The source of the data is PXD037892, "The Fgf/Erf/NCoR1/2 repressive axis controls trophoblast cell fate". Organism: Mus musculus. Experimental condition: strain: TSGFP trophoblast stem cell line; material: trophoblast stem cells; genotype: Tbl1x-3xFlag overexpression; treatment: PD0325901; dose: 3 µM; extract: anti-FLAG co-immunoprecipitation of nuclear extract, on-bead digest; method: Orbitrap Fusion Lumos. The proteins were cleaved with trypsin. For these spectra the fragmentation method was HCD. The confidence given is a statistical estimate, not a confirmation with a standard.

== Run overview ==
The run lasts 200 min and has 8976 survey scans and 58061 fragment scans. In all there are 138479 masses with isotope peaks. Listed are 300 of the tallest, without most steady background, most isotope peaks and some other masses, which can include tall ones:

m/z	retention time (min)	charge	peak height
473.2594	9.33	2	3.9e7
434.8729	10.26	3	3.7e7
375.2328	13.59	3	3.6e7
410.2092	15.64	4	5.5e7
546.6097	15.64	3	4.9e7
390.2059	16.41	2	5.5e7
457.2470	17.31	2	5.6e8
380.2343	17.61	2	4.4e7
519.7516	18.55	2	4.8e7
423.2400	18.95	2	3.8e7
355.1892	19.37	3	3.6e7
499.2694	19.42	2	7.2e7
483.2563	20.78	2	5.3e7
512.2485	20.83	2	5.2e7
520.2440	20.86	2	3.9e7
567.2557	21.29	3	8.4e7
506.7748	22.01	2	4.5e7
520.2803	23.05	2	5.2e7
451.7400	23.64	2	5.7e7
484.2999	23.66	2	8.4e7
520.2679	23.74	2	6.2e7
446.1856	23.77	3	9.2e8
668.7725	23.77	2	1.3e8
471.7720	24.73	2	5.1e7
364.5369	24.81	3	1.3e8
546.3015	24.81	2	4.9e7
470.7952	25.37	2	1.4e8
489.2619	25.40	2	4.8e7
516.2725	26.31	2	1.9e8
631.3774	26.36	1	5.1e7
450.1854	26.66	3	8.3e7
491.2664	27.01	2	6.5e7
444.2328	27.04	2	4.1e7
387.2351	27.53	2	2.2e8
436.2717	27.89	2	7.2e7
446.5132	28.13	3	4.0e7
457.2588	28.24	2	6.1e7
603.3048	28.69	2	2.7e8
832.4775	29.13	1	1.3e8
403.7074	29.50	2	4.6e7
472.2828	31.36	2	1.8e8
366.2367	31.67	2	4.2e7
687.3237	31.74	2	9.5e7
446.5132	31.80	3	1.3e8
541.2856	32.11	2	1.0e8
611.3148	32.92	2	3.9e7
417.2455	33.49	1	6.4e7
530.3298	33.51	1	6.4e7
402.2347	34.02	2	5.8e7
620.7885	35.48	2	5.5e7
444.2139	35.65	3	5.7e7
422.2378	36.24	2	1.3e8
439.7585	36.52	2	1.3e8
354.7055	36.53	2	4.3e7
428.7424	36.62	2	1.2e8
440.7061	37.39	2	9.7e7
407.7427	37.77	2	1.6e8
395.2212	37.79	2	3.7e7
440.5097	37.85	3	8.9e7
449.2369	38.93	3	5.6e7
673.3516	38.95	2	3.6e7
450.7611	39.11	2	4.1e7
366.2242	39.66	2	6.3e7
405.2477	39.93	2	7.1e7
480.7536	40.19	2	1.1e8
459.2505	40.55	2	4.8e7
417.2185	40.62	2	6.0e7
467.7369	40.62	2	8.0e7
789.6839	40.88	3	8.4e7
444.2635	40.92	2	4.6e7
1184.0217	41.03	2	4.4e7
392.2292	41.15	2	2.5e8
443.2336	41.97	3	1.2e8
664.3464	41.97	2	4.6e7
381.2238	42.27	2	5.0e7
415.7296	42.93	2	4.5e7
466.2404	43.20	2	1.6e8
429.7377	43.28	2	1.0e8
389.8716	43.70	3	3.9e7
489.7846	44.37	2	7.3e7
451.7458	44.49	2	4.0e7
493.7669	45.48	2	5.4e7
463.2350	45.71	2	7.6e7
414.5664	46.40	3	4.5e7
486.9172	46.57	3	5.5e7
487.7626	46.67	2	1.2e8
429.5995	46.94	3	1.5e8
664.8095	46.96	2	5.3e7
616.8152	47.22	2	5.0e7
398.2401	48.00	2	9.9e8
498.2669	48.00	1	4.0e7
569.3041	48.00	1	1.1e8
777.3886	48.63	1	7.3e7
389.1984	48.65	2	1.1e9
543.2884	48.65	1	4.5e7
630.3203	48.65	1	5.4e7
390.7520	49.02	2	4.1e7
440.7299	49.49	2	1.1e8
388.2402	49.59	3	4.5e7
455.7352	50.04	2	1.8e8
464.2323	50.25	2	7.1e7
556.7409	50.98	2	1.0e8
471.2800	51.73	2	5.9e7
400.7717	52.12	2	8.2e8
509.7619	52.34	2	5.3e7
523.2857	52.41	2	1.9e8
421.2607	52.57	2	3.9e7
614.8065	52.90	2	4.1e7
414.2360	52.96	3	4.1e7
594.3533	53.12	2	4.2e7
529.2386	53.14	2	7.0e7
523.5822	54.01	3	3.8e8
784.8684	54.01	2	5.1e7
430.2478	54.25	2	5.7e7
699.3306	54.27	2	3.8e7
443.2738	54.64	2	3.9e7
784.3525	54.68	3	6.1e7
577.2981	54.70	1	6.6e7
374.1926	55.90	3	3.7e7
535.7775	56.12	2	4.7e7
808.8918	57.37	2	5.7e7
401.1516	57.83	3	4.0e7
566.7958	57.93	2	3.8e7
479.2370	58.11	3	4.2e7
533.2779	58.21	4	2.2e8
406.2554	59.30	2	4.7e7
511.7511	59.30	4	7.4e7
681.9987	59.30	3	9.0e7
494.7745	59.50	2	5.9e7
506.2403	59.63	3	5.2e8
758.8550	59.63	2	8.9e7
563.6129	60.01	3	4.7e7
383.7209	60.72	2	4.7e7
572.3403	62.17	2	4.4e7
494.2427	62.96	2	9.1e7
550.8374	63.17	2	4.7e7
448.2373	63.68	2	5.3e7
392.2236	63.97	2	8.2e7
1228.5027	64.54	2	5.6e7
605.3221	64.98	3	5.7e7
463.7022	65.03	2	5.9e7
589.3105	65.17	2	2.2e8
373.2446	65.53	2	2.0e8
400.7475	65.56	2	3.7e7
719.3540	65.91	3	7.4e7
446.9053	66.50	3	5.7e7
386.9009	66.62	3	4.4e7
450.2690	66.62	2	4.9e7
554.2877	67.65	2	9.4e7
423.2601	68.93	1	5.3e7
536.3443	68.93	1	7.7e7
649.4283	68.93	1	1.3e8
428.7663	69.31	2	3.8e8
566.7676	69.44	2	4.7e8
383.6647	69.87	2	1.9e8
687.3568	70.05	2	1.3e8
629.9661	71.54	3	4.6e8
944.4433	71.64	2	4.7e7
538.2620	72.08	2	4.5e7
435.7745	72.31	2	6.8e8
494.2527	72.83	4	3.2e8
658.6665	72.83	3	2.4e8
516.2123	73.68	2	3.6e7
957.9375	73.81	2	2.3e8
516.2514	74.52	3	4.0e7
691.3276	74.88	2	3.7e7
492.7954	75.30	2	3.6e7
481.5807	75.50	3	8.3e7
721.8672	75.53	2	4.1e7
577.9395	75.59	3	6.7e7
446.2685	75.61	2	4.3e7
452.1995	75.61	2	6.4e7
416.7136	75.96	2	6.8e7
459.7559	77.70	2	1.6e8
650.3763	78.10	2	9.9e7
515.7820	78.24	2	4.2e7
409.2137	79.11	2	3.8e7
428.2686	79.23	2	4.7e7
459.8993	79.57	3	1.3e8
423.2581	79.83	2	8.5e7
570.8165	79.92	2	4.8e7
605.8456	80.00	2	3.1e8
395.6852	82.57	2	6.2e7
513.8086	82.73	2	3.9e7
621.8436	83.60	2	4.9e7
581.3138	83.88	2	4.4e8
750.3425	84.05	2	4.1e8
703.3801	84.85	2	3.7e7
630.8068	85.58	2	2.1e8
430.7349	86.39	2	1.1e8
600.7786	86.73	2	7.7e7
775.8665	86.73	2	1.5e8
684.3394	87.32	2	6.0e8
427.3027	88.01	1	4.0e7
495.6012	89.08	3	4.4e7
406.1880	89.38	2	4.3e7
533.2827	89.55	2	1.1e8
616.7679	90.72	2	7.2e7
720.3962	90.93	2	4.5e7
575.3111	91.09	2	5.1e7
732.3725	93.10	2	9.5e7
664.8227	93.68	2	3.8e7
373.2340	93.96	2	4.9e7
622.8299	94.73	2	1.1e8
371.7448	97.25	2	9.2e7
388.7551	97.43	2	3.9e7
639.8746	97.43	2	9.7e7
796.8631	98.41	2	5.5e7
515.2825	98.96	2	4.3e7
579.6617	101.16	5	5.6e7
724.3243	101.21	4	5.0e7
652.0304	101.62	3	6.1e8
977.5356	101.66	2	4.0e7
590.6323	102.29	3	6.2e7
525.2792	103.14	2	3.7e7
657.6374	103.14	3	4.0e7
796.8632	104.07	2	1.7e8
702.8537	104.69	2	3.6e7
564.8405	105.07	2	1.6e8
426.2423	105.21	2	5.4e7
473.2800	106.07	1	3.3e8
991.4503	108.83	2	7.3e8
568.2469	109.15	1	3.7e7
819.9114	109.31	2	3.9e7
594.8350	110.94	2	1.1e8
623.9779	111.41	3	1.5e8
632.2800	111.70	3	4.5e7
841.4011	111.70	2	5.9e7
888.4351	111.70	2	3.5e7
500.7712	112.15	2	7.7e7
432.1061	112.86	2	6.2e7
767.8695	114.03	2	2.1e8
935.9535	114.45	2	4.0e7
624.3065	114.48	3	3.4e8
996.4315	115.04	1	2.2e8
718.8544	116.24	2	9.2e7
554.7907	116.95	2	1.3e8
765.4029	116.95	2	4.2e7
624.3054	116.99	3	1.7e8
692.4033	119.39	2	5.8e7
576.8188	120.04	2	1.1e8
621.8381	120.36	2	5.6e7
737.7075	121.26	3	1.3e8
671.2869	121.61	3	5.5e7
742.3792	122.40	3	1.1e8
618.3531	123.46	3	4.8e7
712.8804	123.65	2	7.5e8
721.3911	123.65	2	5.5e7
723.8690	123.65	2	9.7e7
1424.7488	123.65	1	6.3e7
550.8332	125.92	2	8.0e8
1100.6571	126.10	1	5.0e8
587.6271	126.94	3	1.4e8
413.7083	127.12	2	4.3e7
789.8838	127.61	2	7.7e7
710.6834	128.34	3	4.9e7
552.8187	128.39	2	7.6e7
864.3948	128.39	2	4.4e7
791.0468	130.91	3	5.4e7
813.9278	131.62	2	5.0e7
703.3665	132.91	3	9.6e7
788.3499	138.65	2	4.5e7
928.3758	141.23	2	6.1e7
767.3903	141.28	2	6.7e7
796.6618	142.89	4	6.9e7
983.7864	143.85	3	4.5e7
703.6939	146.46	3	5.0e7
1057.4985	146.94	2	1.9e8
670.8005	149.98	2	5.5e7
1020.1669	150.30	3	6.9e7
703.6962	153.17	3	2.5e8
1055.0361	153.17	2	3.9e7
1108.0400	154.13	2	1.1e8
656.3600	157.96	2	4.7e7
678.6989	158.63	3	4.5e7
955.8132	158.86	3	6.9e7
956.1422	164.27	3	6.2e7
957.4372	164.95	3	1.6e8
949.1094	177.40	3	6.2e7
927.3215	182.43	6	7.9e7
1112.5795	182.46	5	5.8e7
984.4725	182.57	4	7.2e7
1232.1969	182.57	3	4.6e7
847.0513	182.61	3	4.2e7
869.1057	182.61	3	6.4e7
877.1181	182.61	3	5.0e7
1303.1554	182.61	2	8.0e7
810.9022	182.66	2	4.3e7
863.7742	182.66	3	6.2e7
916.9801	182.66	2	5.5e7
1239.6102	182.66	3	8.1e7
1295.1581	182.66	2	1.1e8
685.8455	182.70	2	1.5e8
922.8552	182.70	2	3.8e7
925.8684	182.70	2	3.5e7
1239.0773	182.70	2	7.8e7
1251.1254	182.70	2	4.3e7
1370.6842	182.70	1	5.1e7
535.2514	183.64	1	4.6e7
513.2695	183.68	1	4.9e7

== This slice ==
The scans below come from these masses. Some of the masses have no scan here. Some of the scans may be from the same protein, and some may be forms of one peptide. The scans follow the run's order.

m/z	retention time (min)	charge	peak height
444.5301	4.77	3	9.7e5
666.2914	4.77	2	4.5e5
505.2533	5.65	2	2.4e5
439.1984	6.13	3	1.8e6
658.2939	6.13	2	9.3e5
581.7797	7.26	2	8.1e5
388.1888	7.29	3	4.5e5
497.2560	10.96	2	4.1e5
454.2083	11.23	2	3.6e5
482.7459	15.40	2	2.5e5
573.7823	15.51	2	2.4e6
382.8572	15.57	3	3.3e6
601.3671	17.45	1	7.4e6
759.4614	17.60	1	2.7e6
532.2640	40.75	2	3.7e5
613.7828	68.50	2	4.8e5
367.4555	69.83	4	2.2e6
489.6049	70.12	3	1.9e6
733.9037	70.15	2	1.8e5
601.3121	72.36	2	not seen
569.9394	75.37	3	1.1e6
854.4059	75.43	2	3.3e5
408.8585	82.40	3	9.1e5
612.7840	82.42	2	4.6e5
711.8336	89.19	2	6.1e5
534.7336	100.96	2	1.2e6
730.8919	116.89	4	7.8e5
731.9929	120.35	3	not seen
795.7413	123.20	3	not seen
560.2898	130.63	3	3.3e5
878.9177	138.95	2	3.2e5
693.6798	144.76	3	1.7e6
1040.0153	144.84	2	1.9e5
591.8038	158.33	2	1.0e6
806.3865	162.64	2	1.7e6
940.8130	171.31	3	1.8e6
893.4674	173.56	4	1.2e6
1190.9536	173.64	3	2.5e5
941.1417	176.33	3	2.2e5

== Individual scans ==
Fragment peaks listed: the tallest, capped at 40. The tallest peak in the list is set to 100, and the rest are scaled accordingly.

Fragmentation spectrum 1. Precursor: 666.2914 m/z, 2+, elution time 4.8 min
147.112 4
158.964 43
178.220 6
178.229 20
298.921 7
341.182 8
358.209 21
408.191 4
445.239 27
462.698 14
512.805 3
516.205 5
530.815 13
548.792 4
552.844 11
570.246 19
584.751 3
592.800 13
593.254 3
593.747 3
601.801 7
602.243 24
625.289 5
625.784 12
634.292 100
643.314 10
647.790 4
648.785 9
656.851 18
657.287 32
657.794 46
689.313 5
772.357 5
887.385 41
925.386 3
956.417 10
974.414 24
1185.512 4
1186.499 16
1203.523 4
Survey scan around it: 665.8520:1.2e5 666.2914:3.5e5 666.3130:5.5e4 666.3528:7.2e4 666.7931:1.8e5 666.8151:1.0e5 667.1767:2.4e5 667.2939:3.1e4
Ions assigned: 147.11 (y1) | 408.19 (y3) | 462.70 (b7++) | 516.21 (b4) | 634.29 (precursor-CH4SO++) | 657.29 (precursor-H2O++) | 657.79 (precursor-H2O++ M+1)
Putative peptide: RDEDRHDM(+15.99)NK
P(correct): 0.90
Competing matches: none in contention

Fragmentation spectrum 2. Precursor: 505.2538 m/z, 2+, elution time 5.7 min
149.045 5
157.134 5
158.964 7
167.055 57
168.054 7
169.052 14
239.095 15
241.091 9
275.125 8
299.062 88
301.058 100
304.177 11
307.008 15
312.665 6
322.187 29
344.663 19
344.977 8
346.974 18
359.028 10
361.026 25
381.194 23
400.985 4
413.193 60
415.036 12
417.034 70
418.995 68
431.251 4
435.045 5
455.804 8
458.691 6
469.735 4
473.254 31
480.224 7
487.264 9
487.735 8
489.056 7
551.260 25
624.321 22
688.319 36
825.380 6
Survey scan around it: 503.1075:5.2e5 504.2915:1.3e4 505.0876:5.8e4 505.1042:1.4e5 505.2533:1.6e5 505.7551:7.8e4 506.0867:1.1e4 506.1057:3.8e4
Ions assigned: 157.13 (a2) | 304.18 (b3-H2O) | 312.67 (y6-CH4SO++) | 322.19 (b3) | 344.66 (y6++) | 381.19 (y7-CH4SO++) | 413.19 (y7++) | 469.74 (y8++) | 473.25 (precursor-CH4SO++) | 480.22 (y4) | 487.26 (y5-CH4SO) | 551.26 (y5) | 624.32 (y6-CH4SO) | 688.32 (y6) | 825.38 (y7)
Putative peptide: AIHHAGM(+15.99)TR
P(correct): 0.99
Competing matches: none in contention

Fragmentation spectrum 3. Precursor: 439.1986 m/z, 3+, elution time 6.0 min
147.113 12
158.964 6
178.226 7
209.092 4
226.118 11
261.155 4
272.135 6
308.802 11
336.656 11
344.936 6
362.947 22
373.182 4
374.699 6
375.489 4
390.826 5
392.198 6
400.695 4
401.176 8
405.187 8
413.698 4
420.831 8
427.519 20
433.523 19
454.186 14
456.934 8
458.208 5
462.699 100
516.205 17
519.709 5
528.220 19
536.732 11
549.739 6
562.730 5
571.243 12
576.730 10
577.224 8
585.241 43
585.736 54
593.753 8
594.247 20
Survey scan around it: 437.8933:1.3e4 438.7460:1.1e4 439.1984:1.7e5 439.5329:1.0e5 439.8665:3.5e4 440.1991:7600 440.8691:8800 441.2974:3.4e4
Relative to scan 1, this peptide measures about 15.99 Da lighter. The peaks in common include scan 1's b4, b7++ and y1. Shifted by that mass: scan 1's y3 to 392.20.
Ions assigned: 147.11 (y1) | 261.16 (y2) | 272.14 (b2) | 336.66 (b5++) | 373.18 (a3) | 392.20 (y3) | 400.70 (y6++) | 401.18 (b3) | 405.19 (b6++) | 433.52 (precursor-NH3+++) | 454.19 (b7-NH3++) | 458.21 (y7++) | 462.70 (b7++) | 516.21 (b4) | 519.71 (b8-NH3++) | 528.22 (b8++) | 571.24 (y9-H2O++) | 576.73 (b9-NH3++) | 585.24 (b9++)
Putative peptide: RDEDRHDMNK
P(correct): 0.99
Competing matches: none in contention

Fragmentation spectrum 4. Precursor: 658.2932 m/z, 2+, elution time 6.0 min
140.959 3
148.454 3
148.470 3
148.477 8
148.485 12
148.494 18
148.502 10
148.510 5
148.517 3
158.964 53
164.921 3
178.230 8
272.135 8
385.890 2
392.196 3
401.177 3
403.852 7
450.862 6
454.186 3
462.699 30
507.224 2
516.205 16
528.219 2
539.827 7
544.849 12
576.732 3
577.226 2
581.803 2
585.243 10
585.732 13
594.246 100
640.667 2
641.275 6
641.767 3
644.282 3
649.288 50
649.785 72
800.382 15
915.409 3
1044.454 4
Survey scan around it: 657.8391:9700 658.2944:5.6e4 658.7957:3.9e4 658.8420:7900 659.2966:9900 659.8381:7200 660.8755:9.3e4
Same neutral mass as scan 3, at another charge and at about the same time. Recurring here: that scan's b2, b3, b4, b7++, b8++, b9++ and y3.
Ions assigned: 272.14 (b2) | 392.20 (y3) | 401.18 (b3) | 454.19 (b7-NH3++) | 462.70 (b7++) | 507.22 (y4) | 516.21 (b4) | 528.22 (b8++) | 576.73 (b9-NH3++) | 585.24 (b9++) | 644.28 (y5) | 649.29 (precursor-H2O++) | 649.79 (precursor-NH3++) | 800.38 (y6) | 915.41 (y7) | 1044.45 (y8)
Putative peptide: RDEDRHDMNK
P(correct): 0.99
Competing matches: none in contention

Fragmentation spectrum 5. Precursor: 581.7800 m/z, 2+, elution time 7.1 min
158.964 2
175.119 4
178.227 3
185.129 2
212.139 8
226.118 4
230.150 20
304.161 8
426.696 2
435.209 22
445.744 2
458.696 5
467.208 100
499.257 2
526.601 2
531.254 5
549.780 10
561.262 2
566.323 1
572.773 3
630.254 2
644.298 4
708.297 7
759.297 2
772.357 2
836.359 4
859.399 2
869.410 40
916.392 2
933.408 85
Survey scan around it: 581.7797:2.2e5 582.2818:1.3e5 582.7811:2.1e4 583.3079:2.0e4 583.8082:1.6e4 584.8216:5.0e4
Ions assigned: 175.12 (y1) | 212.14 (b2-H2O) | 226.12 (int(PQ)) | 230.15 (b2) | 304.16 (y2) | 435.21 (y7-CH4SO++) | 458.70 (y7-NH3++) | 467.21 (y7++) | 499.26 (y8-CH4SO++) | 531.25 (y8++) | 549.78 (precursor-CH4SO++) | 561.26 (y4) | 572.77 (precursor-H2O++) | 630.25 (int(PQM(+15.99)QE)) | 644.30 (y5-CH4SO) | 708.30 (y5) | 759.30 (int(PQM(+15.99)QEE)) | 772.36 (y6-CH4SO) | 836.36 (y6) | 859.40 (b7) | 869.41 (y7-CH4SO) | 933.41 (y7)
Putative peptide: TKPQM(+15.99)QEER
P(correct): 0.99
Competing matches: none in contention

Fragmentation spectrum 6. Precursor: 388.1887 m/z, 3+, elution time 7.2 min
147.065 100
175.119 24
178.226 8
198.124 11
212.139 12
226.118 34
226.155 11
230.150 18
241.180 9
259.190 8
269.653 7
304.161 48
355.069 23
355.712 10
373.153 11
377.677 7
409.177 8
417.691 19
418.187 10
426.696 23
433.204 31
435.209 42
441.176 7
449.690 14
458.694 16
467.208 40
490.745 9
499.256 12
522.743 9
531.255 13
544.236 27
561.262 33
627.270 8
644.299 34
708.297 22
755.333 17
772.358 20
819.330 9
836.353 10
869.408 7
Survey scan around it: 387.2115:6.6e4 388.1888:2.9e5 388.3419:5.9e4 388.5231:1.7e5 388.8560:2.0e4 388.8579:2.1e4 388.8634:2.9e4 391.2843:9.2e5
The same neutral mass as scan 5, in a different charge state and at about the same time. Shared peaks include that scan's b2, y1, y2, y4, y5, y6, y7++ and y8++.
Ions assigned: 175.12 (y1) | 212.14 (b2-H2O) | 230.15 (b2) | 304.16 (y2) | 373.15 (int(PQM(+15.99))) | 433.20 (y3) | 435.21 (y7-CH4SO++) | 458.69 (y7-NH3++) | 467.21 (y7++) | 499.26 (y8-CH4SO++) | 522.74 (y8-NH3++) | 531.26 (y8++) | 544.24 (y4-NH3) | 561.26 (y4) | 644.30 (y5-CH4SO) | 708.30 (y5) | 772.36 (y6-CH4SO) | 819.33 (y6-NH3) | 836.35 (y6) | 869.41 (y7-CH4SO)
Putative peptide: TKPQM(+15.99)QEER
P(correct): 0.99
Competing matches: none in contention

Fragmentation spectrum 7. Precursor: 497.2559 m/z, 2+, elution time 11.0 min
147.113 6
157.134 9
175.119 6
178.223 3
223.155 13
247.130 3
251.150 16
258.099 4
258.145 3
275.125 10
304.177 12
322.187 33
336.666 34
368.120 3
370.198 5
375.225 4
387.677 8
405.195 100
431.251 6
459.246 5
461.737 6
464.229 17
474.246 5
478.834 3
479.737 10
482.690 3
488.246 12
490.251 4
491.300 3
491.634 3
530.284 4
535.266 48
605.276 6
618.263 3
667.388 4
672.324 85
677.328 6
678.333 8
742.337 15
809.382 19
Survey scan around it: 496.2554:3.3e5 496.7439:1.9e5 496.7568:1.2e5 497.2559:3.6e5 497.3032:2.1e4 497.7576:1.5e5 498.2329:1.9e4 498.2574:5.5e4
Relative to scan 2, this peptide measures about 16.00 Da lighter. Recurring here: scan 2's b3. Shifted by that mass, divided by the ion's charge: scan 2's y4 to 464.23, y5 to 535.27, y6 to 672.32, y6++ to 336.67, y7 to 809.38.
Ions assigned: 157.13 (a2) | 175.12 (y1) | 223.16 (int(IH-CO)) | 247.13 (int(HH-CO)) | 251.15 (int(IH)) | 275.13 (int(HH)) | 304.18 (b3-H2O) | 322.19 (b3) | 336.67 (y6++) | 405.20 (y7++) | 431.25 (a4) | 459.25 (b4) | 461.74 (y8++) | 464.23 (y4) | 488.25 (precursor-H2O++) | 530.28 (b5) | 535.27 (y5) | 672.32 (y6) | 809.38 (y7)
Putative peptide: AIHHAGMTR
P(correct): 0.99
Competing matches: none in contention

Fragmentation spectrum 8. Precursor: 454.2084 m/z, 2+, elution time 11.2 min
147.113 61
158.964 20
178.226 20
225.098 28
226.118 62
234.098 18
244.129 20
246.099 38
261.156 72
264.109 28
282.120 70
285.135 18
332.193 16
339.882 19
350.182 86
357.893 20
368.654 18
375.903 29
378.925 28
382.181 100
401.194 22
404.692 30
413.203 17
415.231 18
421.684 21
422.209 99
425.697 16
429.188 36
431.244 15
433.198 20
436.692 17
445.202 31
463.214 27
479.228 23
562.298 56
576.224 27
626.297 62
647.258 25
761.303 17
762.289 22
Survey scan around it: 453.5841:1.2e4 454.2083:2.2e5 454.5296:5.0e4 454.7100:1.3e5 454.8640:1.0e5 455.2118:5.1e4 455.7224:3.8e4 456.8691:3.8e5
Ions assigned: 147.11 (y1) | 225.10 (int(SH)) | 244.13 (y2-NH3) | 261.16 (y2) | 264.11 (b3-H2O) | 282.12 (b3) | 285.14 (int(HF)) | 332.19 (y3) | 350.18 (y6-CH4SO++) | 382.18 (y6++) | 401.19 (a4) | 415.23 (y4-CH4SO) | 422.21 (precursor-CH4SO++) | 425.70 (y7++) | 429.19 (b4) | 445.20 (precursor-H2O++) | 479.23 (y4) | 562.30 (y5-CH4SO) | 576.22 (b5) | 626.30 (y5) | 647.26 (b6) | 761.30 (b7)
Putative peptide: GSHFM(+15.99)ANK
P(correct): 0.99
Competing matches: none in contention

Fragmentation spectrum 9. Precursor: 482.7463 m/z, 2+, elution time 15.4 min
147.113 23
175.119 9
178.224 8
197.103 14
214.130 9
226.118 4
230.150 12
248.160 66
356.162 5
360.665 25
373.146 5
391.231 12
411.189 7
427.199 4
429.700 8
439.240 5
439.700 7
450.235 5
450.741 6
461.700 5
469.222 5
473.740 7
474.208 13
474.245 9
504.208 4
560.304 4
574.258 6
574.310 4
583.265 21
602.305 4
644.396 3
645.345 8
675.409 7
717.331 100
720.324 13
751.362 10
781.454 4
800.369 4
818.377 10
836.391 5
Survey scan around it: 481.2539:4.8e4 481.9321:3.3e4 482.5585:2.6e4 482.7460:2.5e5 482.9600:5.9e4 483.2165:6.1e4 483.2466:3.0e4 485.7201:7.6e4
Ions assigned: 147.11 (y1) | 197.10 (b2-NH3) | 214.13 (b2) | 226.12 (int(PQ)) | 230.15 (y2-H2O) | 248.16 (y2) | 439.24 (b4) | 473.74 (precursor-H2O++) | 504.21 (int(PQYD)) | 574.31 (a5) | 602.31 (b5) | 717.33 (b6) | 751.36 (y6) | 800.37 (b7-H2O) | 818.38 (b7)
Putative peptide: GRPQYDTK
P(correct): 0.99
Competing matches: none in contention

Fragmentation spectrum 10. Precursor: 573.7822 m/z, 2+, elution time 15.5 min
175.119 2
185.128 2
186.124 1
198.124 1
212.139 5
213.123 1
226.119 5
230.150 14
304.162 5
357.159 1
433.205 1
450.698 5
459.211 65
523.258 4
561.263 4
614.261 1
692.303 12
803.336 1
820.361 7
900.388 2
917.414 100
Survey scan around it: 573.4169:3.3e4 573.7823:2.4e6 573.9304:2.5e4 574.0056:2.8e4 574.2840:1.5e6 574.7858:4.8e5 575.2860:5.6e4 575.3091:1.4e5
Compared with scan 6, this peptide measures about 15.99 Da lighter. The peaks in common include scan 6's b2, y1, y2, y3 and y4. Shifted by that mass, divided by the ion's charge: that scan's y5 to 692.30, y6 to 820.36, y7++ to 459.21, y8++ to 523.26.
Ions assigned: 175.12 (y1) | 198.12 (int(PQ-CO)) | 212.14 (b2-H2O) | 213.12 (b2-NH3) | 226.12 (int(PQ)) | 230.15 (b2) | 304.16 (y2) | 357.16 (int(PQM)) | 433.21 (y3) | 450.70 (y7-NH3++) | 459.21 (y7++) | 523.26 (y8++) | 561.26 (y4) | 614.26 (int(PQMQE)) | 692.30 (y5) | 803.34 (y6-NH3) | 820.36 (y6) | 900.39 (y7-NH3) | 917.41 (y7)
Putative peptide: TKPQMQEER
P(correct): 0.99
Competing matches: none in contention

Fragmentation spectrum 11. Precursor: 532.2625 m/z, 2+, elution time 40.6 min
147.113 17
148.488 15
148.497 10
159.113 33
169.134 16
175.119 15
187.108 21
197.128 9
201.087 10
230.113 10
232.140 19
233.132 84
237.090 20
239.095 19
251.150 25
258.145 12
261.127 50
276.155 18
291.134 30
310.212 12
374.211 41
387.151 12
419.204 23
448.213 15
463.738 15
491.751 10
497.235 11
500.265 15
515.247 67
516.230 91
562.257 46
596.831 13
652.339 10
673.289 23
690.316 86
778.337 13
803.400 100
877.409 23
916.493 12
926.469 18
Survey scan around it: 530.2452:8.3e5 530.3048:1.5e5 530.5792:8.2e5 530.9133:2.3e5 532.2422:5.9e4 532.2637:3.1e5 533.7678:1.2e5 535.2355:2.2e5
Ions assigned: 175.12 (y1) | 197.13 (b2-CH4SO) | 232.14 (y2) | 233.13 (a2) | 261.13 (b2) | 310.21 (b3-CH4SO) | 374.21 (b3) | 448.21 (y4) | 500.27 (precursor-CH4SO++) | 562.26 (y5) | 673.29 (y6-NH3) | 690.32 (y6) | 803.40 (y7)
Putative peptide: M(+15.99)LLQNSEGR
P(correct): 0.99
Competing matches: none in contention

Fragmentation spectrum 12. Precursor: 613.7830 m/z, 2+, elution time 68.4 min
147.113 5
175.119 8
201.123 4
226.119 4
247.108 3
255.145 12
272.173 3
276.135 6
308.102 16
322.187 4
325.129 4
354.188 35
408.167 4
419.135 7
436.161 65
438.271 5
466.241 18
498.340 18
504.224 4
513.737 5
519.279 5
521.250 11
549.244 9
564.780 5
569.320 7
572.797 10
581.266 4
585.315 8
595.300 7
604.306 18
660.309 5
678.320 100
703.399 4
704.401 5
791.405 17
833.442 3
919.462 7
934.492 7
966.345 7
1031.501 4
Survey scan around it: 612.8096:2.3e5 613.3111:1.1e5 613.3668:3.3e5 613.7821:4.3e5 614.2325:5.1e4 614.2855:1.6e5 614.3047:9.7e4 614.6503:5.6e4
Ions assigned: 175.12 (y1) | 308.10 (b2) | 322.19 (y2) | 408.17 (a3) | 419.14 (b3-NH3) | 436.16 (b3) | 466.24 (y4) | 521.25 (a4) | 549.24 (b4) | 581.27 (y5) | 660.31 (y6-H2O) | 678.32 (y6) | 791.41 (y7) | 919.46 (y8)
Putative peptide: RC(+47.98)QLPDGSFR
P(correct): 0.90
Competing matches: none in contention

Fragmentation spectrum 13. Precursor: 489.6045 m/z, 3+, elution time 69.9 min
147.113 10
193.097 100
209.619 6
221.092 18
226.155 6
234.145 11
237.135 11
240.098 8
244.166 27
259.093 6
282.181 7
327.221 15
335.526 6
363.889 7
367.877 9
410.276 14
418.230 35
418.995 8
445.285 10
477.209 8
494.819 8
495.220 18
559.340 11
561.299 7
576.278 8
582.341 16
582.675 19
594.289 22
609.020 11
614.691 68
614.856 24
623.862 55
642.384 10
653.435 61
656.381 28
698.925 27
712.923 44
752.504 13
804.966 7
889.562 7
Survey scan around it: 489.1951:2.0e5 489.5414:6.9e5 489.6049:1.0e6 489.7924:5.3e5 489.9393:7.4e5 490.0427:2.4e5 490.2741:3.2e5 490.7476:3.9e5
Ions assigned: 147.11 (y1) | 193.10 (a2) | 221.09 (b2) | 226.16 (y2-H2O) | 237.14 (int(VH)) | 244.17 (y2) | 259.09 (int(EE)) | 282.18 (int(PAL)) | 327.22 (y6++) | 410.28 (int(PALK)) | 445.29 (y8++) | 494.82 (y9++) | 495.22 (int(EEVH)) | 559.34 (y10++) | 614.86 (y11-H2O++) | 623.86 (y11++) | 653.44 (y6) | 752.50 (y7) | 889.56 (y8)
Putative peptide: GYEEVHVPALKPK
P(correct): 0.99
Competing matches: none in contention

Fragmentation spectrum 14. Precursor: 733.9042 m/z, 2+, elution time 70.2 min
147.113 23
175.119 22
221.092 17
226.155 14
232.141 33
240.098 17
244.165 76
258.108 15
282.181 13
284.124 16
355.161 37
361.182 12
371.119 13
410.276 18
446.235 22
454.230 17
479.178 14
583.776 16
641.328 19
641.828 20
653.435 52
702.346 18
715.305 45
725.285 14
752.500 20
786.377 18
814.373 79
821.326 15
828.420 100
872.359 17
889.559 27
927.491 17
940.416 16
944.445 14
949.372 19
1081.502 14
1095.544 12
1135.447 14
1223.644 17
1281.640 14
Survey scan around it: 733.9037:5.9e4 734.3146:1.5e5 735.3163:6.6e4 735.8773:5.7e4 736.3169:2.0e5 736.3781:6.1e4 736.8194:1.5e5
The same neutral mass as scan 13, at another charge and at about the same time. The peaks in common include scan 13's b2, y1, y2, y6, y7 and y8.
Ions assigned: 147.11 (y1) | 221.09 (b2) | 226.16 (y2-H2O) | 244.17 (y2) | 282.18 (int(PAL)) | 410.28 (int(PALK)) | 479.18 (b4) | 653.44 (y6) | 715.31 (b6) | 752.50 (y7) | 786.38 (a7) | 814.37 (b7) | 889.56 (y8) | 1095.54 (b10) | 1223.64 (b11)
Putative peptide: GYEEVHVPALKPK
P(correct): 0.99
Competing matches: none in contention

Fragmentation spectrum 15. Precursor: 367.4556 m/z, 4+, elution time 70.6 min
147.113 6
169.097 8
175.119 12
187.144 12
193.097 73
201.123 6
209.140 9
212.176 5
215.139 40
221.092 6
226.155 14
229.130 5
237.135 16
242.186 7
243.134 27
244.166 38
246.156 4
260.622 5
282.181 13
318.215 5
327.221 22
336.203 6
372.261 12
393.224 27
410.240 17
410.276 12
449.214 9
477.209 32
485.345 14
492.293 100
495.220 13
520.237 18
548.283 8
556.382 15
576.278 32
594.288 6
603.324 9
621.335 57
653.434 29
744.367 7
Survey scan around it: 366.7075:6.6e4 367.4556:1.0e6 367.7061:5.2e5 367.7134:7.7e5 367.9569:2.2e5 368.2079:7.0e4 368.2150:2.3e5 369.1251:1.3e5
The same neutral mass as scan 14, at another charge and at about the same time. Shared peaks include that scan's b2, y1, y2 and y6.
Ions assigned: 147.11 (y1) | 193.10 (a2) | 221.09 (b2) | 226.16 (y2-H2O) | 244.17 (y2) | 282.18 (int(PAL)) | 327.22 (y6++) | 336.20 (int(VHV)) | 372.26 (y3) | 410.28 (int(PALK)) | 485.35 (y4) | 495.22 (int(EEVH)) | 556.38 (y5) | 603.32 (b11-H2O++) | 653.43 (y6)
Putative peptide: GYEEVHVPALKPK
P(correct): 0.99
Competing matches: none in contention

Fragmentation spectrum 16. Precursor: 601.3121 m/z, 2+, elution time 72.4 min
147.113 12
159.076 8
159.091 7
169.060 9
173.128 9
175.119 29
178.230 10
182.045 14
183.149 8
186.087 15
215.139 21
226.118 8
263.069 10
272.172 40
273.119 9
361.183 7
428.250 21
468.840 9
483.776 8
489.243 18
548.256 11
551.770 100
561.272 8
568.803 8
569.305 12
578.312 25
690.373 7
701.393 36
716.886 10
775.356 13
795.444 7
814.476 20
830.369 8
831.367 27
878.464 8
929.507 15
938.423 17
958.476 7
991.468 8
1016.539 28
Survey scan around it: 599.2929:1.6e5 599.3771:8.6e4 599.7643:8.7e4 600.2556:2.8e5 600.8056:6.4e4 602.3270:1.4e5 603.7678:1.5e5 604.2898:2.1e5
Ions assigned: 169.06 (b2-NH3) | 175.12 (y1) | 186.09 (b2) | 273.12 (b3) | 361.18 (y3) | 489.24 (y4) | 701.39 (y6) | 814.48 (y7) | 929.51 (y8) | 1016.54 (y9)
Putative peptide: ANSN(+0.98)LVLQADR
P(correct): 0.99
Competing matches: none in contention

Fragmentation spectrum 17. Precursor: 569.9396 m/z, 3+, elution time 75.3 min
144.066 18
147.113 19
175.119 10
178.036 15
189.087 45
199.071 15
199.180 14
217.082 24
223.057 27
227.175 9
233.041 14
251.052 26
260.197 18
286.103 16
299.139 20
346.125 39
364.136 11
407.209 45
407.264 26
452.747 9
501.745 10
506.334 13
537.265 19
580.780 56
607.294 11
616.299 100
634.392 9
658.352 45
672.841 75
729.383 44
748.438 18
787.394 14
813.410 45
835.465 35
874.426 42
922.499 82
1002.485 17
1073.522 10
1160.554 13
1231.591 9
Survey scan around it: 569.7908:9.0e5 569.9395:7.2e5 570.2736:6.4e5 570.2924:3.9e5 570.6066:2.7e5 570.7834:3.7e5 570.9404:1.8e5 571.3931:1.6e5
Ions assigned: 175.12 (y1) | 189.09 (int(SE-CO)) | 199.07 (int(SE-H2O)) | 199.18 (int(LL-CO)) | 217.08 (int(SE)) | 223.06 (a2) | 227.18 (int(LL)) | 233.04 (b2-H2O) | 251.05 (b2) | 346.13 (b3-H2O) | 364.14 (b3) | 501.75 (y8++) | 537.27 (y9++) | 580.78 (y10++) | 607.29 (y11-H2O++) | 616.30 (y11++) | 658.35 (y5) | 672.84 (y12++) | 729.38 (y13++) | 787.39 (y6) | 874.43 (y7) | 1002.49 (y8) | 1073.52 (y9) | 1160.55 (y10) | 1231.59 (y11)
Putative peptide: C(+45.99)TLLASAQSEPEKER
P(correct): 0.99
Competing matches: none in contention

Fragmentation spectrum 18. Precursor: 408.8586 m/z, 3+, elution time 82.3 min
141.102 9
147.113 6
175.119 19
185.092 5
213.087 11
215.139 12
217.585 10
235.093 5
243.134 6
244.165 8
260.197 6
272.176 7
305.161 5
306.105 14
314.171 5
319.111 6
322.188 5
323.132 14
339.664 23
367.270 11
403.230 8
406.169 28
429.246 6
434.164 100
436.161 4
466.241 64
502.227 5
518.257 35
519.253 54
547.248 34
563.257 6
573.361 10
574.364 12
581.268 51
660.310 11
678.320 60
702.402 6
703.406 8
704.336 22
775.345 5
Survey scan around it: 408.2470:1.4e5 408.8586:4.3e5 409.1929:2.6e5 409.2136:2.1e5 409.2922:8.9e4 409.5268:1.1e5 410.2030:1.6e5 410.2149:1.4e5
Compared with scan 12, the neutral mass is about 2.00 Da lighter. The peaks in common include that scan's y1, y2, y4, y5 and y6. Shifted by that mass: scan 12's b2 to 306.11, b3 to 434.16, b4 to 547.25.
Ions assigned: 175.12 (y1) | 185.09 (int(PD-CO)) | 213.09 (int(PD)) | 217.59 (b3++) | 305.16 (y2-NH3) | 306.11 (b2) | 322.19 (y2) | 339.66 (y6++) | 406.17 (a3) | 434.16 (b3) | 466.24 (y4) | 519.25 (a4) | 547.25 (b4) | 563.26 (y5-H2O) | 581.27 (y5) | 660.31 (y6-H2O) | 678.32 (y6)
Putative peptide: RC(+45.99)QLPDGSFR
P(correct): 0.99
Competing matches: none in contention

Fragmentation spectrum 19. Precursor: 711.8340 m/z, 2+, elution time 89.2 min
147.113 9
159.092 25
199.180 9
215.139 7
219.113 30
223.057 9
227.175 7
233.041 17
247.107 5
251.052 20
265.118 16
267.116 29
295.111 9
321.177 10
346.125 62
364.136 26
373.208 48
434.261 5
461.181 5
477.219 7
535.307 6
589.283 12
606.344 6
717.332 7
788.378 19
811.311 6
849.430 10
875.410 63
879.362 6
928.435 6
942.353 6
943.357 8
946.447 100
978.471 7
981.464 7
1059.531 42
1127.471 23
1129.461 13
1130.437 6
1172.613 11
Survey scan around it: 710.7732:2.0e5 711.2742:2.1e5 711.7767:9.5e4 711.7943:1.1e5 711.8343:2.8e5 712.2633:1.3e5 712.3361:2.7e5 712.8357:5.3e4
Compared with scan 17, the neutral mass is about 285.14 Da lighter. Recurring here: that scan's b2 and b3. Moved by the same mass: scan 17's y5 to 373.21 (y3 here), y7 to 589.28 (y5 here), y9 to 788.38 (y7 here), y10 to 875.41 (y8 here), y11 to 946.45 (y9 here).
Ions assigned: 147.11 (y1) | 199.18 (int(LL-CO)) | 215.14 (int(TL)) | 223.06 (a2) | 227.18 (int(LL)) | 233.04 (b2-H2O) | 251.05 (b2) | 346.13 (b3-H2O) | 364.14 (b3) | 373.21 (y3) | 477.22 (b4) | 589.28 (y5) | 788.38 (y7) | 875.41 (y8) | 928.44 (y9-H2O) | 946.45 (y9) | 1059.53 (y10) | 1172.61 (y11)
Putative peptide: C(+45.99)TLLASAQSEPEK
P(correct): 0.99
Competing matches: none in contention

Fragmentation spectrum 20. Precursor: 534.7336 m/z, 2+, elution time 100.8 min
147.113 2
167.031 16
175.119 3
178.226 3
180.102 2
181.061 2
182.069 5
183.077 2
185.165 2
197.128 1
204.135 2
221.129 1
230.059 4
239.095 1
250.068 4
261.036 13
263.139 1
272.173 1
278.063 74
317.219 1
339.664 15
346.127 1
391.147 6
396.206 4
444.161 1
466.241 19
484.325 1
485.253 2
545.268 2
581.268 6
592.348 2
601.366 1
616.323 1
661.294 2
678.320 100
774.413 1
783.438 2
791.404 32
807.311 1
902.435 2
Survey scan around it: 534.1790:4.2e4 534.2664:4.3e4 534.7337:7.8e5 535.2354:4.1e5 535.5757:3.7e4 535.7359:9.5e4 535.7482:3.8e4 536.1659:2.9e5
Compared with scan 18, this peptide measures about 156.10 Da lighter. Recurring here: that scan's y1, y4, y5, y6 and y6++. Shifted by that mass: that scan's b3 to 278.06 (b2 here), b4 to 391.15 (b3 here).
Ions assigned: 175.12 (y1) | 250.07 (a2) | 261.04 (b2-NH3) | 278.06 (b2) | 339.66 (y6++) | 391.15 (b3) | 396.21 (y7++) | 466.24 (y4) | 581.27 (y5) | 661.29 (y6-NH3) | 678.32 (y6) | 791.40 (y7) | 902.44 (y8-NH3)
Putative peptide: C(+45.99)QLPDGSFR
P(correct): 0.99
Competing matches: none in contention

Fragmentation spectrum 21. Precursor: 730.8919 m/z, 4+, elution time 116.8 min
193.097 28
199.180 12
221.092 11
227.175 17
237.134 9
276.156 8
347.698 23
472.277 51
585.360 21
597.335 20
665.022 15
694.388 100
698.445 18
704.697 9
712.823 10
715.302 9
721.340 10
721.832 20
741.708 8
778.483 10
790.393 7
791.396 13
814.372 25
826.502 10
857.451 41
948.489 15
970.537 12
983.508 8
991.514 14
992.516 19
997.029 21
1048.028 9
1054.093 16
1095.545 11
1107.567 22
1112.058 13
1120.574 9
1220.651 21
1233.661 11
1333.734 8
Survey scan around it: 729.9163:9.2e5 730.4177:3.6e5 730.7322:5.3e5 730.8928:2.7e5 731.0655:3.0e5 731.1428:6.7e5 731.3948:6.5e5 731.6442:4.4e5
Relative to scan 14, the neutral mass is about 1453.74 Da heavier. Shared peaks include scan 14's b2, b6, b7 and b10.
Ions assigned: 193.10 (a2) | 221.09 (b2) | 276.16 (y2) | 472.28 (y4) | 585.36 (y5) | 698.45 (y6) | 715.30 (b6) | 741.71 (b20+++) | 814.37 (b7) | 826.50 (y7) | 983.51 (b18++) | 1048.03 (b19++) | 1054.09 (y19++) | 1095.55 (b10) | 1112.06 (b20++)
Putative peptide: GYEEVHVPALKPKPFGSEEQLLPVEK
P(correct): 0.90
Competing matches: none in contention
Looks chimeric with: EDPTPSKPVVGIIYPPPEVR [z=3] - 597.34 (y5) | 694.39 (y6) | 857.45 (y7) | 970.54 (y8) | 1107.57 (b11) | 1220.65 (b12) | 1333.73 (b13)

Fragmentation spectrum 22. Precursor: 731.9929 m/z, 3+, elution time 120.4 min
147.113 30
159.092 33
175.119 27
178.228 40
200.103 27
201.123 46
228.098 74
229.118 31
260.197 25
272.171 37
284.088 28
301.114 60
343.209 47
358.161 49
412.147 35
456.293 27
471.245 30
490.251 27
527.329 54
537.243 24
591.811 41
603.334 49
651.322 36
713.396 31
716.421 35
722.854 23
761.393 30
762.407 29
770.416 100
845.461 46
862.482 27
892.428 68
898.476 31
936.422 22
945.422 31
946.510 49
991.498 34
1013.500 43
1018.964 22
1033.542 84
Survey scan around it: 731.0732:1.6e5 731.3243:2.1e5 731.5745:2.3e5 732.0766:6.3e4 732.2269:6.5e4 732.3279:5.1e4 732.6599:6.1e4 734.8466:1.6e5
Ions assigned: 175.12 (y1) | 272.17 (y2) | 301.11 (int(DQG)) | 343.21 (y3) | 358.16 (int(DLE)) | 456.29 (y4) | 527.33 (y5) | 713.40 (y7) | 770.42 (y8) | 898.48 (y9) | 1013.50 (y10)
Putative peptide: MDTDLETM(+15.99)DLDQGGEALAPR
P(correct): 0.50
Competing matches: M(+15.99)DTDLETMDLDQGGEALAPR (0.40)
These differ only in where the modification sits.

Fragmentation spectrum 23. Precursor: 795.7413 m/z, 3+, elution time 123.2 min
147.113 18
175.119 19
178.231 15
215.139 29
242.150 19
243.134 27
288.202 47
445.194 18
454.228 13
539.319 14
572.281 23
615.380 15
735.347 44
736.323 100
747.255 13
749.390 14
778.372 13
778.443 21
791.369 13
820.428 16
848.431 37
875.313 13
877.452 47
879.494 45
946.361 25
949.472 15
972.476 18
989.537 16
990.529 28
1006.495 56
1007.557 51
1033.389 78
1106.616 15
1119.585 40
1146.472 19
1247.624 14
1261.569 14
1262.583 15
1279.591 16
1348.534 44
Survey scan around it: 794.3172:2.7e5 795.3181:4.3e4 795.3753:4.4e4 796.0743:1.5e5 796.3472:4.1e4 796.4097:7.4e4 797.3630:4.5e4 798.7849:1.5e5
Ions assigned: 147.11 (y1) | 572.28 (b5) | 615.38 (y5) | 735.35 (b6) | 778.44 (y6) | 820.43 (a7) | 848.43 (b7) | 879.49 (y7) | 949.47 (b8) | 989.54 (y8-H2O) | 990.53 (y8-NH3) | 1007.56 (y8) | 1106.62 (y9) | 1261.57 (b11-H2O) | 1262.58 (b11-H2O M+1) | 1279.59 (b11)
Putative peptide: IASHYYITNDTVQTYNQLLK
P(correct): 0.99
Competing matches: none in contention

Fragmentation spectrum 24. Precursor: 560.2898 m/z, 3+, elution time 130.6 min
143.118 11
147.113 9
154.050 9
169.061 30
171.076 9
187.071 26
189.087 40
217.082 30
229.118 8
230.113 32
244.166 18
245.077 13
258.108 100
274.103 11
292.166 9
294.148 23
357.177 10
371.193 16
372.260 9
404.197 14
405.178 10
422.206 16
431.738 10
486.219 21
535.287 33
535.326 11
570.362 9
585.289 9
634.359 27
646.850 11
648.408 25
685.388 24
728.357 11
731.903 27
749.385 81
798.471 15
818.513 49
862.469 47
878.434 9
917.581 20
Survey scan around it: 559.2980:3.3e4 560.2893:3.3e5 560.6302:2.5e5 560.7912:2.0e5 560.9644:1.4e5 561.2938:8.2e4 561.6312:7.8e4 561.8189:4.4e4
Ions assigned: 147.11 (y1) | 189.09 (a2) | 217.08 (b2) | 244.17 (y2) | 274.10 (b3) | 372.26 (y3) | 535.33 (y4) | 646.85 (y11++) | 648.41 (y5) | 731.90 (y13++) | 818.51 (y7) | 917.58 (y8)
Putative peptide: SEGIDEMVGIIYKPK
P(correct): 0.90
Competing matches: none in contention

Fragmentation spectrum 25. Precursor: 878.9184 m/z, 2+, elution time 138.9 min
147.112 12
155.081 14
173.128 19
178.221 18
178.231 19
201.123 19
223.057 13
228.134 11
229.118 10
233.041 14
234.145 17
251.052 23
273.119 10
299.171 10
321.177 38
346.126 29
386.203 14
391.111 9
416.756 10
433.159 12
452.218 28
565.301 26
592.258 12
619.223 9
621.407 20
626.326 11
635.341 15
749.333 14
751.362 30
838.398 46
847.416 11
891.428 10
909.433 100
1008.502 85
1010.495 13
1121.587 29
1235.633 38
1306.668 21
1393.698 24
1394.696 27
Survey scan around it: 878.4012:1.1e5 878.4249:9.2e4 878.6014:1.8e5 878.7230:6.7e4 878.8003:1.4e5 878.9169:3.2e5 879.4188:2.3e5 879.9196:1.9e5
Ions assigned: 147.11 (y1) | 173.13 (int(LS-CO)) | 201.12 (int(LS)) | 223.06 (a2) | 228.13 (int(NL)) | 233.04 (b2-H2O) | 234.15 (y2) | 251.05 (b2) | 273.12 (int(SAN)) | 299.17 (int(ANL)) | 321.18 (y3) | 346.13 (b3-H2O) | 386.20 (int(LSAN)) | 433.16 (b4-H2O) | 452.22 (y4) | 565.30 (y5) | 619.22 (b6-NH3) | 749.33 (b7) | 751.36 (y7) | 838.40 (y8) | 891.43 (y9-H2O) | 909.43 (y9) | 1008.50 (y10) | 1121.59 (y11) | 1235.63 (y12) | 1306.67 (y13) | 1393.70 (y14) | 1394.70 (y14 M+1)
Putative peptide: C(+45.99)TLSANLVASGELMSSK
P(correct): 0.99
Competing matches: none in contention

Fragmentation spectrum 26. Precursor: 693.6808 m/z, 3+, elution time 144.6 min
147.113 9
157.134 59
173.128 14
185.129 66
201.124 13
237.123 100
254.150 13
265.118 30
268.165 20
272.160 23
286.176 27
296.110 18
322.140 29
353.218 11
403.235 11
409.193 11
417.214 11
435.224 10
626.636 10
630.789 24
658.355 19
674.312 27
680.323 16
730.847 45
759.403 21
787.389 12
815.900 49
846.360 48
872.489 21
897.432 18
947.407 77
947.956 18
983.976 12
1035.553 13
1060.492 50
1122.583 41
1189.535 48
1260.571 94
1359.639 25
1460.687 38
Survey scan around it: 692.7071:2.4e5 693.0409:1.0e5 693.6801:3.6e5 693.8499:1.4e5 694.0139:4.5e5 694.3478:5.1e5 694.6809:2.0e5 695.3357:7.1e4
Ions assigned: 147.11 (y1) | 157.13 (a2) | 173.13 (int(TV-CO)) | 185.13 (b2) | 201.12 (int(TV)) | 237.12 (int(TY-CO)) | 254.15 (int(GIT-H2O)) | 265.12 (int(TY)) | 268.17 (b3-H2O) | 272.16 (int(GIT)) | 286.18 (b3) | 296.11 (y2) | 322.14 (int(TYG)) | 409.19 (y3) | 435.22 (int(TYGI)) | 630.79 (y11++) | 674.31 (y5) | 680.32 (y12++) | 730.85 (y13++) | 787.39 (y14++) | 815.90 (y15++) | 846.36 (y7) | 872.49 (b9-H2O) | 897.43 (y16++) | 947.41 (y8) | 947.96 (y17++) | 1060.49 (y9) | 1189.54 (y10) | 1260.57 (y11) | 1359.64 (y12) | 1460.69 (y13)
Putative peptide: LATYGITVAELTGDHQLC(+45.99)K
P(correct): 0.99
Competing matches: none in contention

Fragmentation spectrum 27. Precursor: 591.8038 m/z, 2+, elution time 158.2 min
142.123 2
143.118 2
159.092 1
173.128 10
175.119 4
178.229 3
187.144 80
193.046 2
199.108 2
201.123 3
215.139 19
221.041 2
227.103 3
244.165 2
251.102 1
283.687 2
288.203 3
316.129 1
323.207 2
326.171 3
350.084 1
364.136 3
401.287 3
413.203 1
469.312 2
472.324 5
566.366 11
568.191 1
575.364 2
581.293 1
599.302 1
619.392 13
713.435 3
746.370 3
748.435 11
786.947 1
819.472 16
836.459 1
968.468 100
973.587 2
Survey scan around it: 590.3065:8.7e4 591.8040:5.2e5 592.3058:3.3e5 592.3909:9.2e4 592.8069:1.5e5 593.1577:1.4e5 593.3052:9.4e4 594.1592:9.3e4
Ions assigned: 175.12 (y1) | 187.14 (a2) | 193.05 (int(C(+45.99)A-CO)) | 215.14 (b2) | 221.04 (int(C(+45.99)A)) | 288.20 (y2) | 350.08 (int(C(+45.99)AE)) | 364.14 (b3) | 401.29 (y3) | 472.32 (y4) | 619.39 (y5) | 748.44 (y6) | 819.47 (y7) | 968.47 (y8)
Putative peptide: TIC(+45.99)AEFAILR
P(correct): 0.99
Competing matches: none in contention

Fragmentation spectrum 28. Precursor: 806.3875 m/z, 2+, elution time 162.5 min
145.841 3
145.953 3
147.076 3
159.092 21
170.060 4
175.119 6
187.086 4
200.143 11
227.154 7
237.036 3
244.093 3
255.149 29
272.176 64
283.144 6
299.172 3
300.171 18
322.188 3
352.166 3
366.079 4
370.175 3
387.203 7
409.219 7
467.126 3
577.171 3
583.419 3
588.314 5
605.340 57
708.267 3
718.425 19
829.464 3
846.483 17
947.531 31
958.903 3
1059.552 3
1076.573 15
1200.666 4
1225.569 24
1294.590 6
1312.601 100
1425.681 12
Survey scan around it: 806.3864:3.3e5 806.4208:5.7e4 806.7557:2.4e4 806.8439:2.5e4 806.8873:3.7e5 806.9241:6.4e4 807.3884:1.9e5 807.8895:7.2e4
Ions assigned: 159.09 (imm. W) | 175.12 (y1) | 237.04 (int(SC(+45.99))) | 272.18 (a2) | 300.17 (b2) | 322.19 (y2) | 366.08 (int(SC(+45.99)E)) | 387.20 (b3) | 409.22 (y3) | 467.13 (int(SC(+45.99)ET)) | 588.31 (y5-NH3) | 605.34 (y5) | 718.43 (y6) | 829.46 (y7-NH3) | 846.48 (y7) | 947.53 (y8) | 1059.55 (y9-NH3) | 1076.57 (y9) | 1225.57 (y10) | 1294.59 (y11-H2O) | 1312.60 (y11) | 1425.68 (y12)
Putative peptide: WLSC(+45.99)ETQLPVSFR
P(correct): 0.99
Competing matches: none in contention

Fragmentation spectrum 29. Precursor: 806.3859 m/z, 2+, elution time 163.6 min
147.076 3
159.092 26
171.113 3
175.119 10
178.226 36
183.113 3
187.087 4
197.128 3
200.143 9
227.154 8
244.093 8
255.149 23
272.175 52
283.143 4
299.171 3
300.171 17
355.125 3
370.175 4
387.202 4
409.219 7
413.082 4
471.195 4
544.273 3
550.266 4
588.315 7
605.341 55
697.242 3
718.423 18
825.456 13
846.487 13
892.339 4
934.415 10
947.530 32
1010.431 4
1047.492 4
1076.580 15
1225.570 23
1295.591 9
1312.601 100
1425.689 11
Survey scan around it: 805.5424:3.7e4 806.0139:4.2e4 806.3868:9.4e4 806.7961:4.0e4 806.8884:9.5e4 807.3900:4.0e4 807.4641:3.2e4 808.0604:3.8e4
Same precursor as scan 28. The peaks in common include scan 28's y5, y6, y7, y8, y9, y10, y11 and y12.
Ions assigned: 159.09 (imm. W) | 175.12 (y1) | 197.13 (int(PV)) | 272.18 (a2) | 300.17 (b2) | 387.20 (b3) | 409.22 (y3) | 588.32 (y5-NH3) | 605.34 (y5) | 718.42 (y6) | 846.49 (y7) | 947.53 (y8) | 1076.58 (y9) | 1225.57 (y10) | 1312.60 (y11) | 1425.69 (y12)
Putative peptide: WLSC(+45.99)ETQLPVSFR
P(correct): 0.99
Competing matches: none in contention

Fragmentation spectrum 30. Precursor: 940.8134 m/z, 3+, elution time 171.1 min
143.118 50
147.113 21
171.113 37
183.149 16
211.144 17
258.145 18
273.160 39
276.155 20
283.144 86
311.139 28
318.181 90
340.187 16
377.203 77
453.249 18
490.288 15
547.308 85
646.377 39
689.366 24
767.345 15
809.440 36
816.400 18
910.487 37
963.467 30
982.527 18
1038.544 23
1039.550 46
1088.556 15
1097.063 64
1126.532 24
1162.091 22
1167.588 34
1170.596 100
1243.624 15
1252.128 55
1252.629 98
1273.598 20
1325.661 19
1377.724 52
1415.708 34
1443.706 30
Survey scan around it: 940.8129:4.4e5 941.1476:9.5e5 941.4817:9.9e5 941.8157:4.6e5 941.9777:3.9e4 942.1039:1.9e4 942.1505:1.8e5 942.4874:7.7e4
Ions assigned: 143.12 (a2) | 147.11 (y1) | 171.11 (b2) | 183.15 (int(PL-CO)) | 211.14 (int(PL)) | 258.15 (y2-H2O) | 276.16 (y2) | 283.14 (int(FY-CO)) | 311.14 (int(FY)) | 318.18 (b3) | 340.19 (int(PLE)) | 377.20 (y3) | 490.29 (y4) | 547.31 (y5) | 646.38 (y6) | 689.37 (y12++) | 809.44 (y7) | 910.49 (y8) | 982.53 (y17++) | 1038.54 (y9) | 1039.55 (y18++) | 1088.56 (y19-NH3++) | 1097.06 (y19++) | 1162.09 (y20-NH3++) | 1167.59 (y10) | 1170.60 (y20++) | 1243.62 (y21-NH3++) | 1252.13 (y21++) | 1252.63 (y21++ M+1) | 1325.66 (y22++) | 1377.72 (y12) | 1415.71 (a12) | 1443.71 (b12)
Putative peptide: GLFYFDNSFRPVPLEQTYVGITEK
P(correct): 0.99
Competing matches: none in contention

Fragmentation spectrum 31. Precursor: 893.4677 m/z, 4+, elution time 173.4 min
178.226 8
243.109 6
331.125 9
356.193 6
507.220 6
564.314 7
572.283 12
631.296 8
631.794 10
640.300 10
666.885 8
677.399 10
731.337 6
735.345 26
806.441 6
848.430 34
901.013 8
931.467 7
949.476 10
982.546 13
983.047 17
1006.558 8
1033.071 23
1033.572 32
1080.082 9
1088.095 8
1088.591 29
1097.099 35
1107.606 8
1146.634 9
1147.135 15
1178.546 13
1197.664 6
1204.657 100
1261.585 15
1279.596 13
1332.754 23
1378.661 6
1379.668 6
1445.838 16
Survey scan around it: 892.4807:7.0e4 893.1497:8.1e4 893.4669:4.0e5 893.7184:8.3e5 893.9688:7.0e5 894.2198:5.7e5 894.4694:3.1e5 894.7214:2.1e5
Relative to scan 23, the neutral mass is about 1185.64 Da heavier. The peaks in common include that scan's b5, b6, b7, b8 and b11. Moved by the same mass: scan 23's y1 to 1332.75 (y11 here).
Ions assigned: 243.11 (int(NQ)) | 331.13 (int(TND)) | 356.19 (int(NQL)) | 507.22 (int(QTYN)) | 564.31 (y4) | 572.28 (b5) | 631.30 (b11-H2O++) | 631.79 (b11-NH3++) | 640.30 (b11++) | 666.89 (y11++) | 677.40 (y5) | 735.35 (b6) | 806.44 (y6) | 848.43 (b7) | 901.01 (y15++) | 931.47 (b8-H2O) | 949.48 (b8) | 982.55 (y16++) | 983.05 (y16++ M+1) | 1006.56 (y8) | 1033.07 (y17++) | 1033.57 (y17++ M+1) | 1088.10 (y18-H2O++) | 1088.59 (y18-NH3++) | 1097.10 (y18++) | 1107.61 (y9) | 1146.63 (y19++) | 1147.14 (y19++ M+1) | 1178.55 (b10) | 1204.66 (y10) | 1261.59 (b11-H2O) | 1279.60 (b11) | 1332.75 (y11) | 1378.66 (b12) | 1379.67 (b12 M+1) | 1445.84 (y12)
Putative peptide: IASHYYITNDTVQTYNQLLKPTLSEIELFR
P(correct): 0.99
Competing matches: none in contention

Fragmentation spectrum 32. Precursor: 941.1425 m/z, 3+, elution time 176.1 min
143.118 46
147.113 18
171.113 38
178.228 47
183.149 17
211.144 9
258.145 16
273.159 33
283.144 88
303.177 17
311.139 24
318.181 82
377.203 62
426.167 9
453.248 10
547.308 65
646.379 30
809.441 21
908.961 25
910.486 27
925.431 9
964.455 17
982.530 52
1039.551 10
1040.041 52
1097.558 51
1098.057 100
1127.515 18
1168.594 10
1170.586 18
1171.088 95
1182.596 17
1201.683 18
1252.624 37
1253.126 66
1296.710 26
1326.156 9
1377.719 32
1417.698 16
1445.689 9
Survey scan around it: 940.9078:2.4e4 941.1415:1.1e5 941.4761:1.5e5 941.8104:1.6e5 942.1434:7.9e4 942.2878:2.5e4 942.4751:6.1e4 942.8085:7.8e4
Relative to scan 30, this peptide measures about 0.99 Da heavier. Shared peaks include scan 30's y1, y3, y5, y6, y7, y8, y12 and y17++. Moved by the same mass, divided by the ion's charge: that scan's y18++ to 1040.04, y19++ to 1097.56, y20++ to 1171.09, y21++ to 1252.62, y22++ to 1326.16.
Ions assigned: 143.12 (a2) | 147.11 (y1) | 171.11 (b2) | 183.15 (int(PL-CO)) | 211.14 (int(PL)) | 258.15 (y2-H2O) | 283.14 (int(FY-CO)) | 311.14 (int(FY)) | 318.18 (b3) | 377.20 (y3) | 426.17 (int(YFD)) | 547.31 (y5) | 646.38 (y6) | 809.44 (y7) | 910.49 (y8) | 982.53 (y17++) | 1040.04 (y18++) | 1097.56 (y19++) | 1098.06 (y19++ M+1) | 1171.09 (y20++) | 1252.62 (y21++) | 1253.13 (y21++ M+1) | 1326.16 (y22++) | 1377.72 (y12)
Putative peptide: GLFYFDN(+0.98)SFRPVPLEQTYVGITEK
P(correct): 0.98
Competing matches: none in contention

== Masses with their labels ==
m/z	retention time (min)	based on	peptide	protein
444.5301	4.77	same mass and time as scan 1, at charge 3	RDEDRHDM(+15.99)NK	Snrnp200
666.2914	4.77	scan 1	RDEDRHDM(+15.99)NK	Snrnp200
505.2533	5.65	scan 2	AIHHAGM(+15.99)TR	Snrnp200
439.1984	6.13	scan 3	RDEDRHDMNK	Snrnp200
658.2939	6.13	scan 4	RDEDRHDMNK	Snrnp200
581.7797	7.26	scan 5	TKPQM(+15.99)QEER	Snrnp200
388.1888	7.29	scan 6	TKPQM(+15.99)QEER	Snrnp200
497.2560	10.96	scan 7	AIHHAGMTR	Snrnp200
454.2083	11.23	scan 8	GSHFM(+15.99)ANK	Snrnp200
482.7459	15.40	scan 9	GRPQYDTK	Snrnp200
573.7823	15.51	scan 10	TKPQMQEER	Snrnp200
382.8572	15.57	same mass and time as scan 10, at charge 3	TKPQMQEER	Snrnp200
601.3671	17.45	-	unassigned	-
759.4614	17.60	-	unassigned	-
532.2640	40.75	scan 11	M(+15.99)LLQNSEGR	Snrnp200
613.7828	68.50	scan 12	RC(+47.98)QLPDGSFR	Snrnp200
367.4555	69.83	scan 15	GYEEVHVPALKPK	Snrnp200
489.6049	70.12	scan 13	GYEEVHVPALKPK	Snrnp200
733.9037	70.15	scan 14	GYEEVHVPALKPK	Snrnp200
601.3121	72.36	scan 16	ANSN(+0.98)LVLQADR	Snrnp200
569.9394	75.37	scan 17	C(+45.99)TLLASAQSEPEKER	Snrnp200
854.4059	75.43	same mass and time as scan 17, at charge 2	C(+45.99)TLLASAQSEPEKER	Snrnp200
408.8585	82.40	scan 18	RC(+45.99)QLPDGSFR	Snrnp200
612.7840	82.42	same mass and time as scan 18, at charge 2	RC(+45.99)QLPDGSFR	Snrnp200
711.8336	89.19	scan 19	C(+45.99)TLLASAQSEPEK	Snrnp200
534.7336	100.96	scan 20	C(+45.99)QLPDGSFR	Snrnp200
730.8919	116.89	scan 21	GYEEVHVPALKPKPFGSEEQLLPVEK	Snrnp200
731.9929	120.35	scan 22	MDTDLETM(+15.99)DLDQGGEALAPR (site uncertain)	Snrnp200
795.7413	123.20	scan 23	IASHYYITNDTVQTYNQLLK	Snrnp200
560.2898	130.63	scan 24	SEGIDEMVGIIYKPK	Snrnp200
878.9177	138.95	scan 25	C(+45.99)TLSANLVASGELMSSK	Snrnp200
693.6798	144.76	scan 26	LATYGITVAELTGDHQLC(+45.99)K	Snrnp200
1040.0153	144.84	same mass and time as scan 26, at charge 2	LATYGITVAELTGDHQLC(+45.99)K	Snrnp200
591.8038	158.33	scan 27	TIC(+45.99)AEFAILR	Snrnp200
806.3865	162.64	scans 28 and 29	WLSC(+45.99)ETQLPVSFR	Snrnp200
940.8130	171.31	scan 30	GLFYFDNSFRPVPLEQTYVGITEK	Snrnp200
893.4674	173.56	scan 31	IASHYYITNDTVQTYNQLLKPTLSEIELFR	Snrnp200
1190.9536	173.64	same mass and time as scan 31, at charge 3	IASHYYITNDTVQTYNQLLKPTLSEIELFR	Snrnp200
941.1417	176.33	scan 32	GLFYFDN(+0.98)SFRPVPLEQTYVGITEK	Snrnp200

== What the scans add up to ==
- Scans 1, 2, 3, 4, 5, 6, 7, 8, 9, 10, 11, 12, 13, 14, 15, 16, 17, 18, 19, 20, 21, 22, 23, 24, 25, 26, 27, 28, 29, 30, 31 and 32: 22 peptides of U5 small nuclear ribonucleoprotein 200 kDa helicase (Snrnp200, Q6P4T2). These scans cover residues 15-25, 59-67, 74-83, 91-105, 238-254, 331-345, 387-406, 419-436, 441-466, 559-577, 672-695, 783-791, 857-864, 987-1016, 1275-1287 and 1357-1375 of its 2136 residues.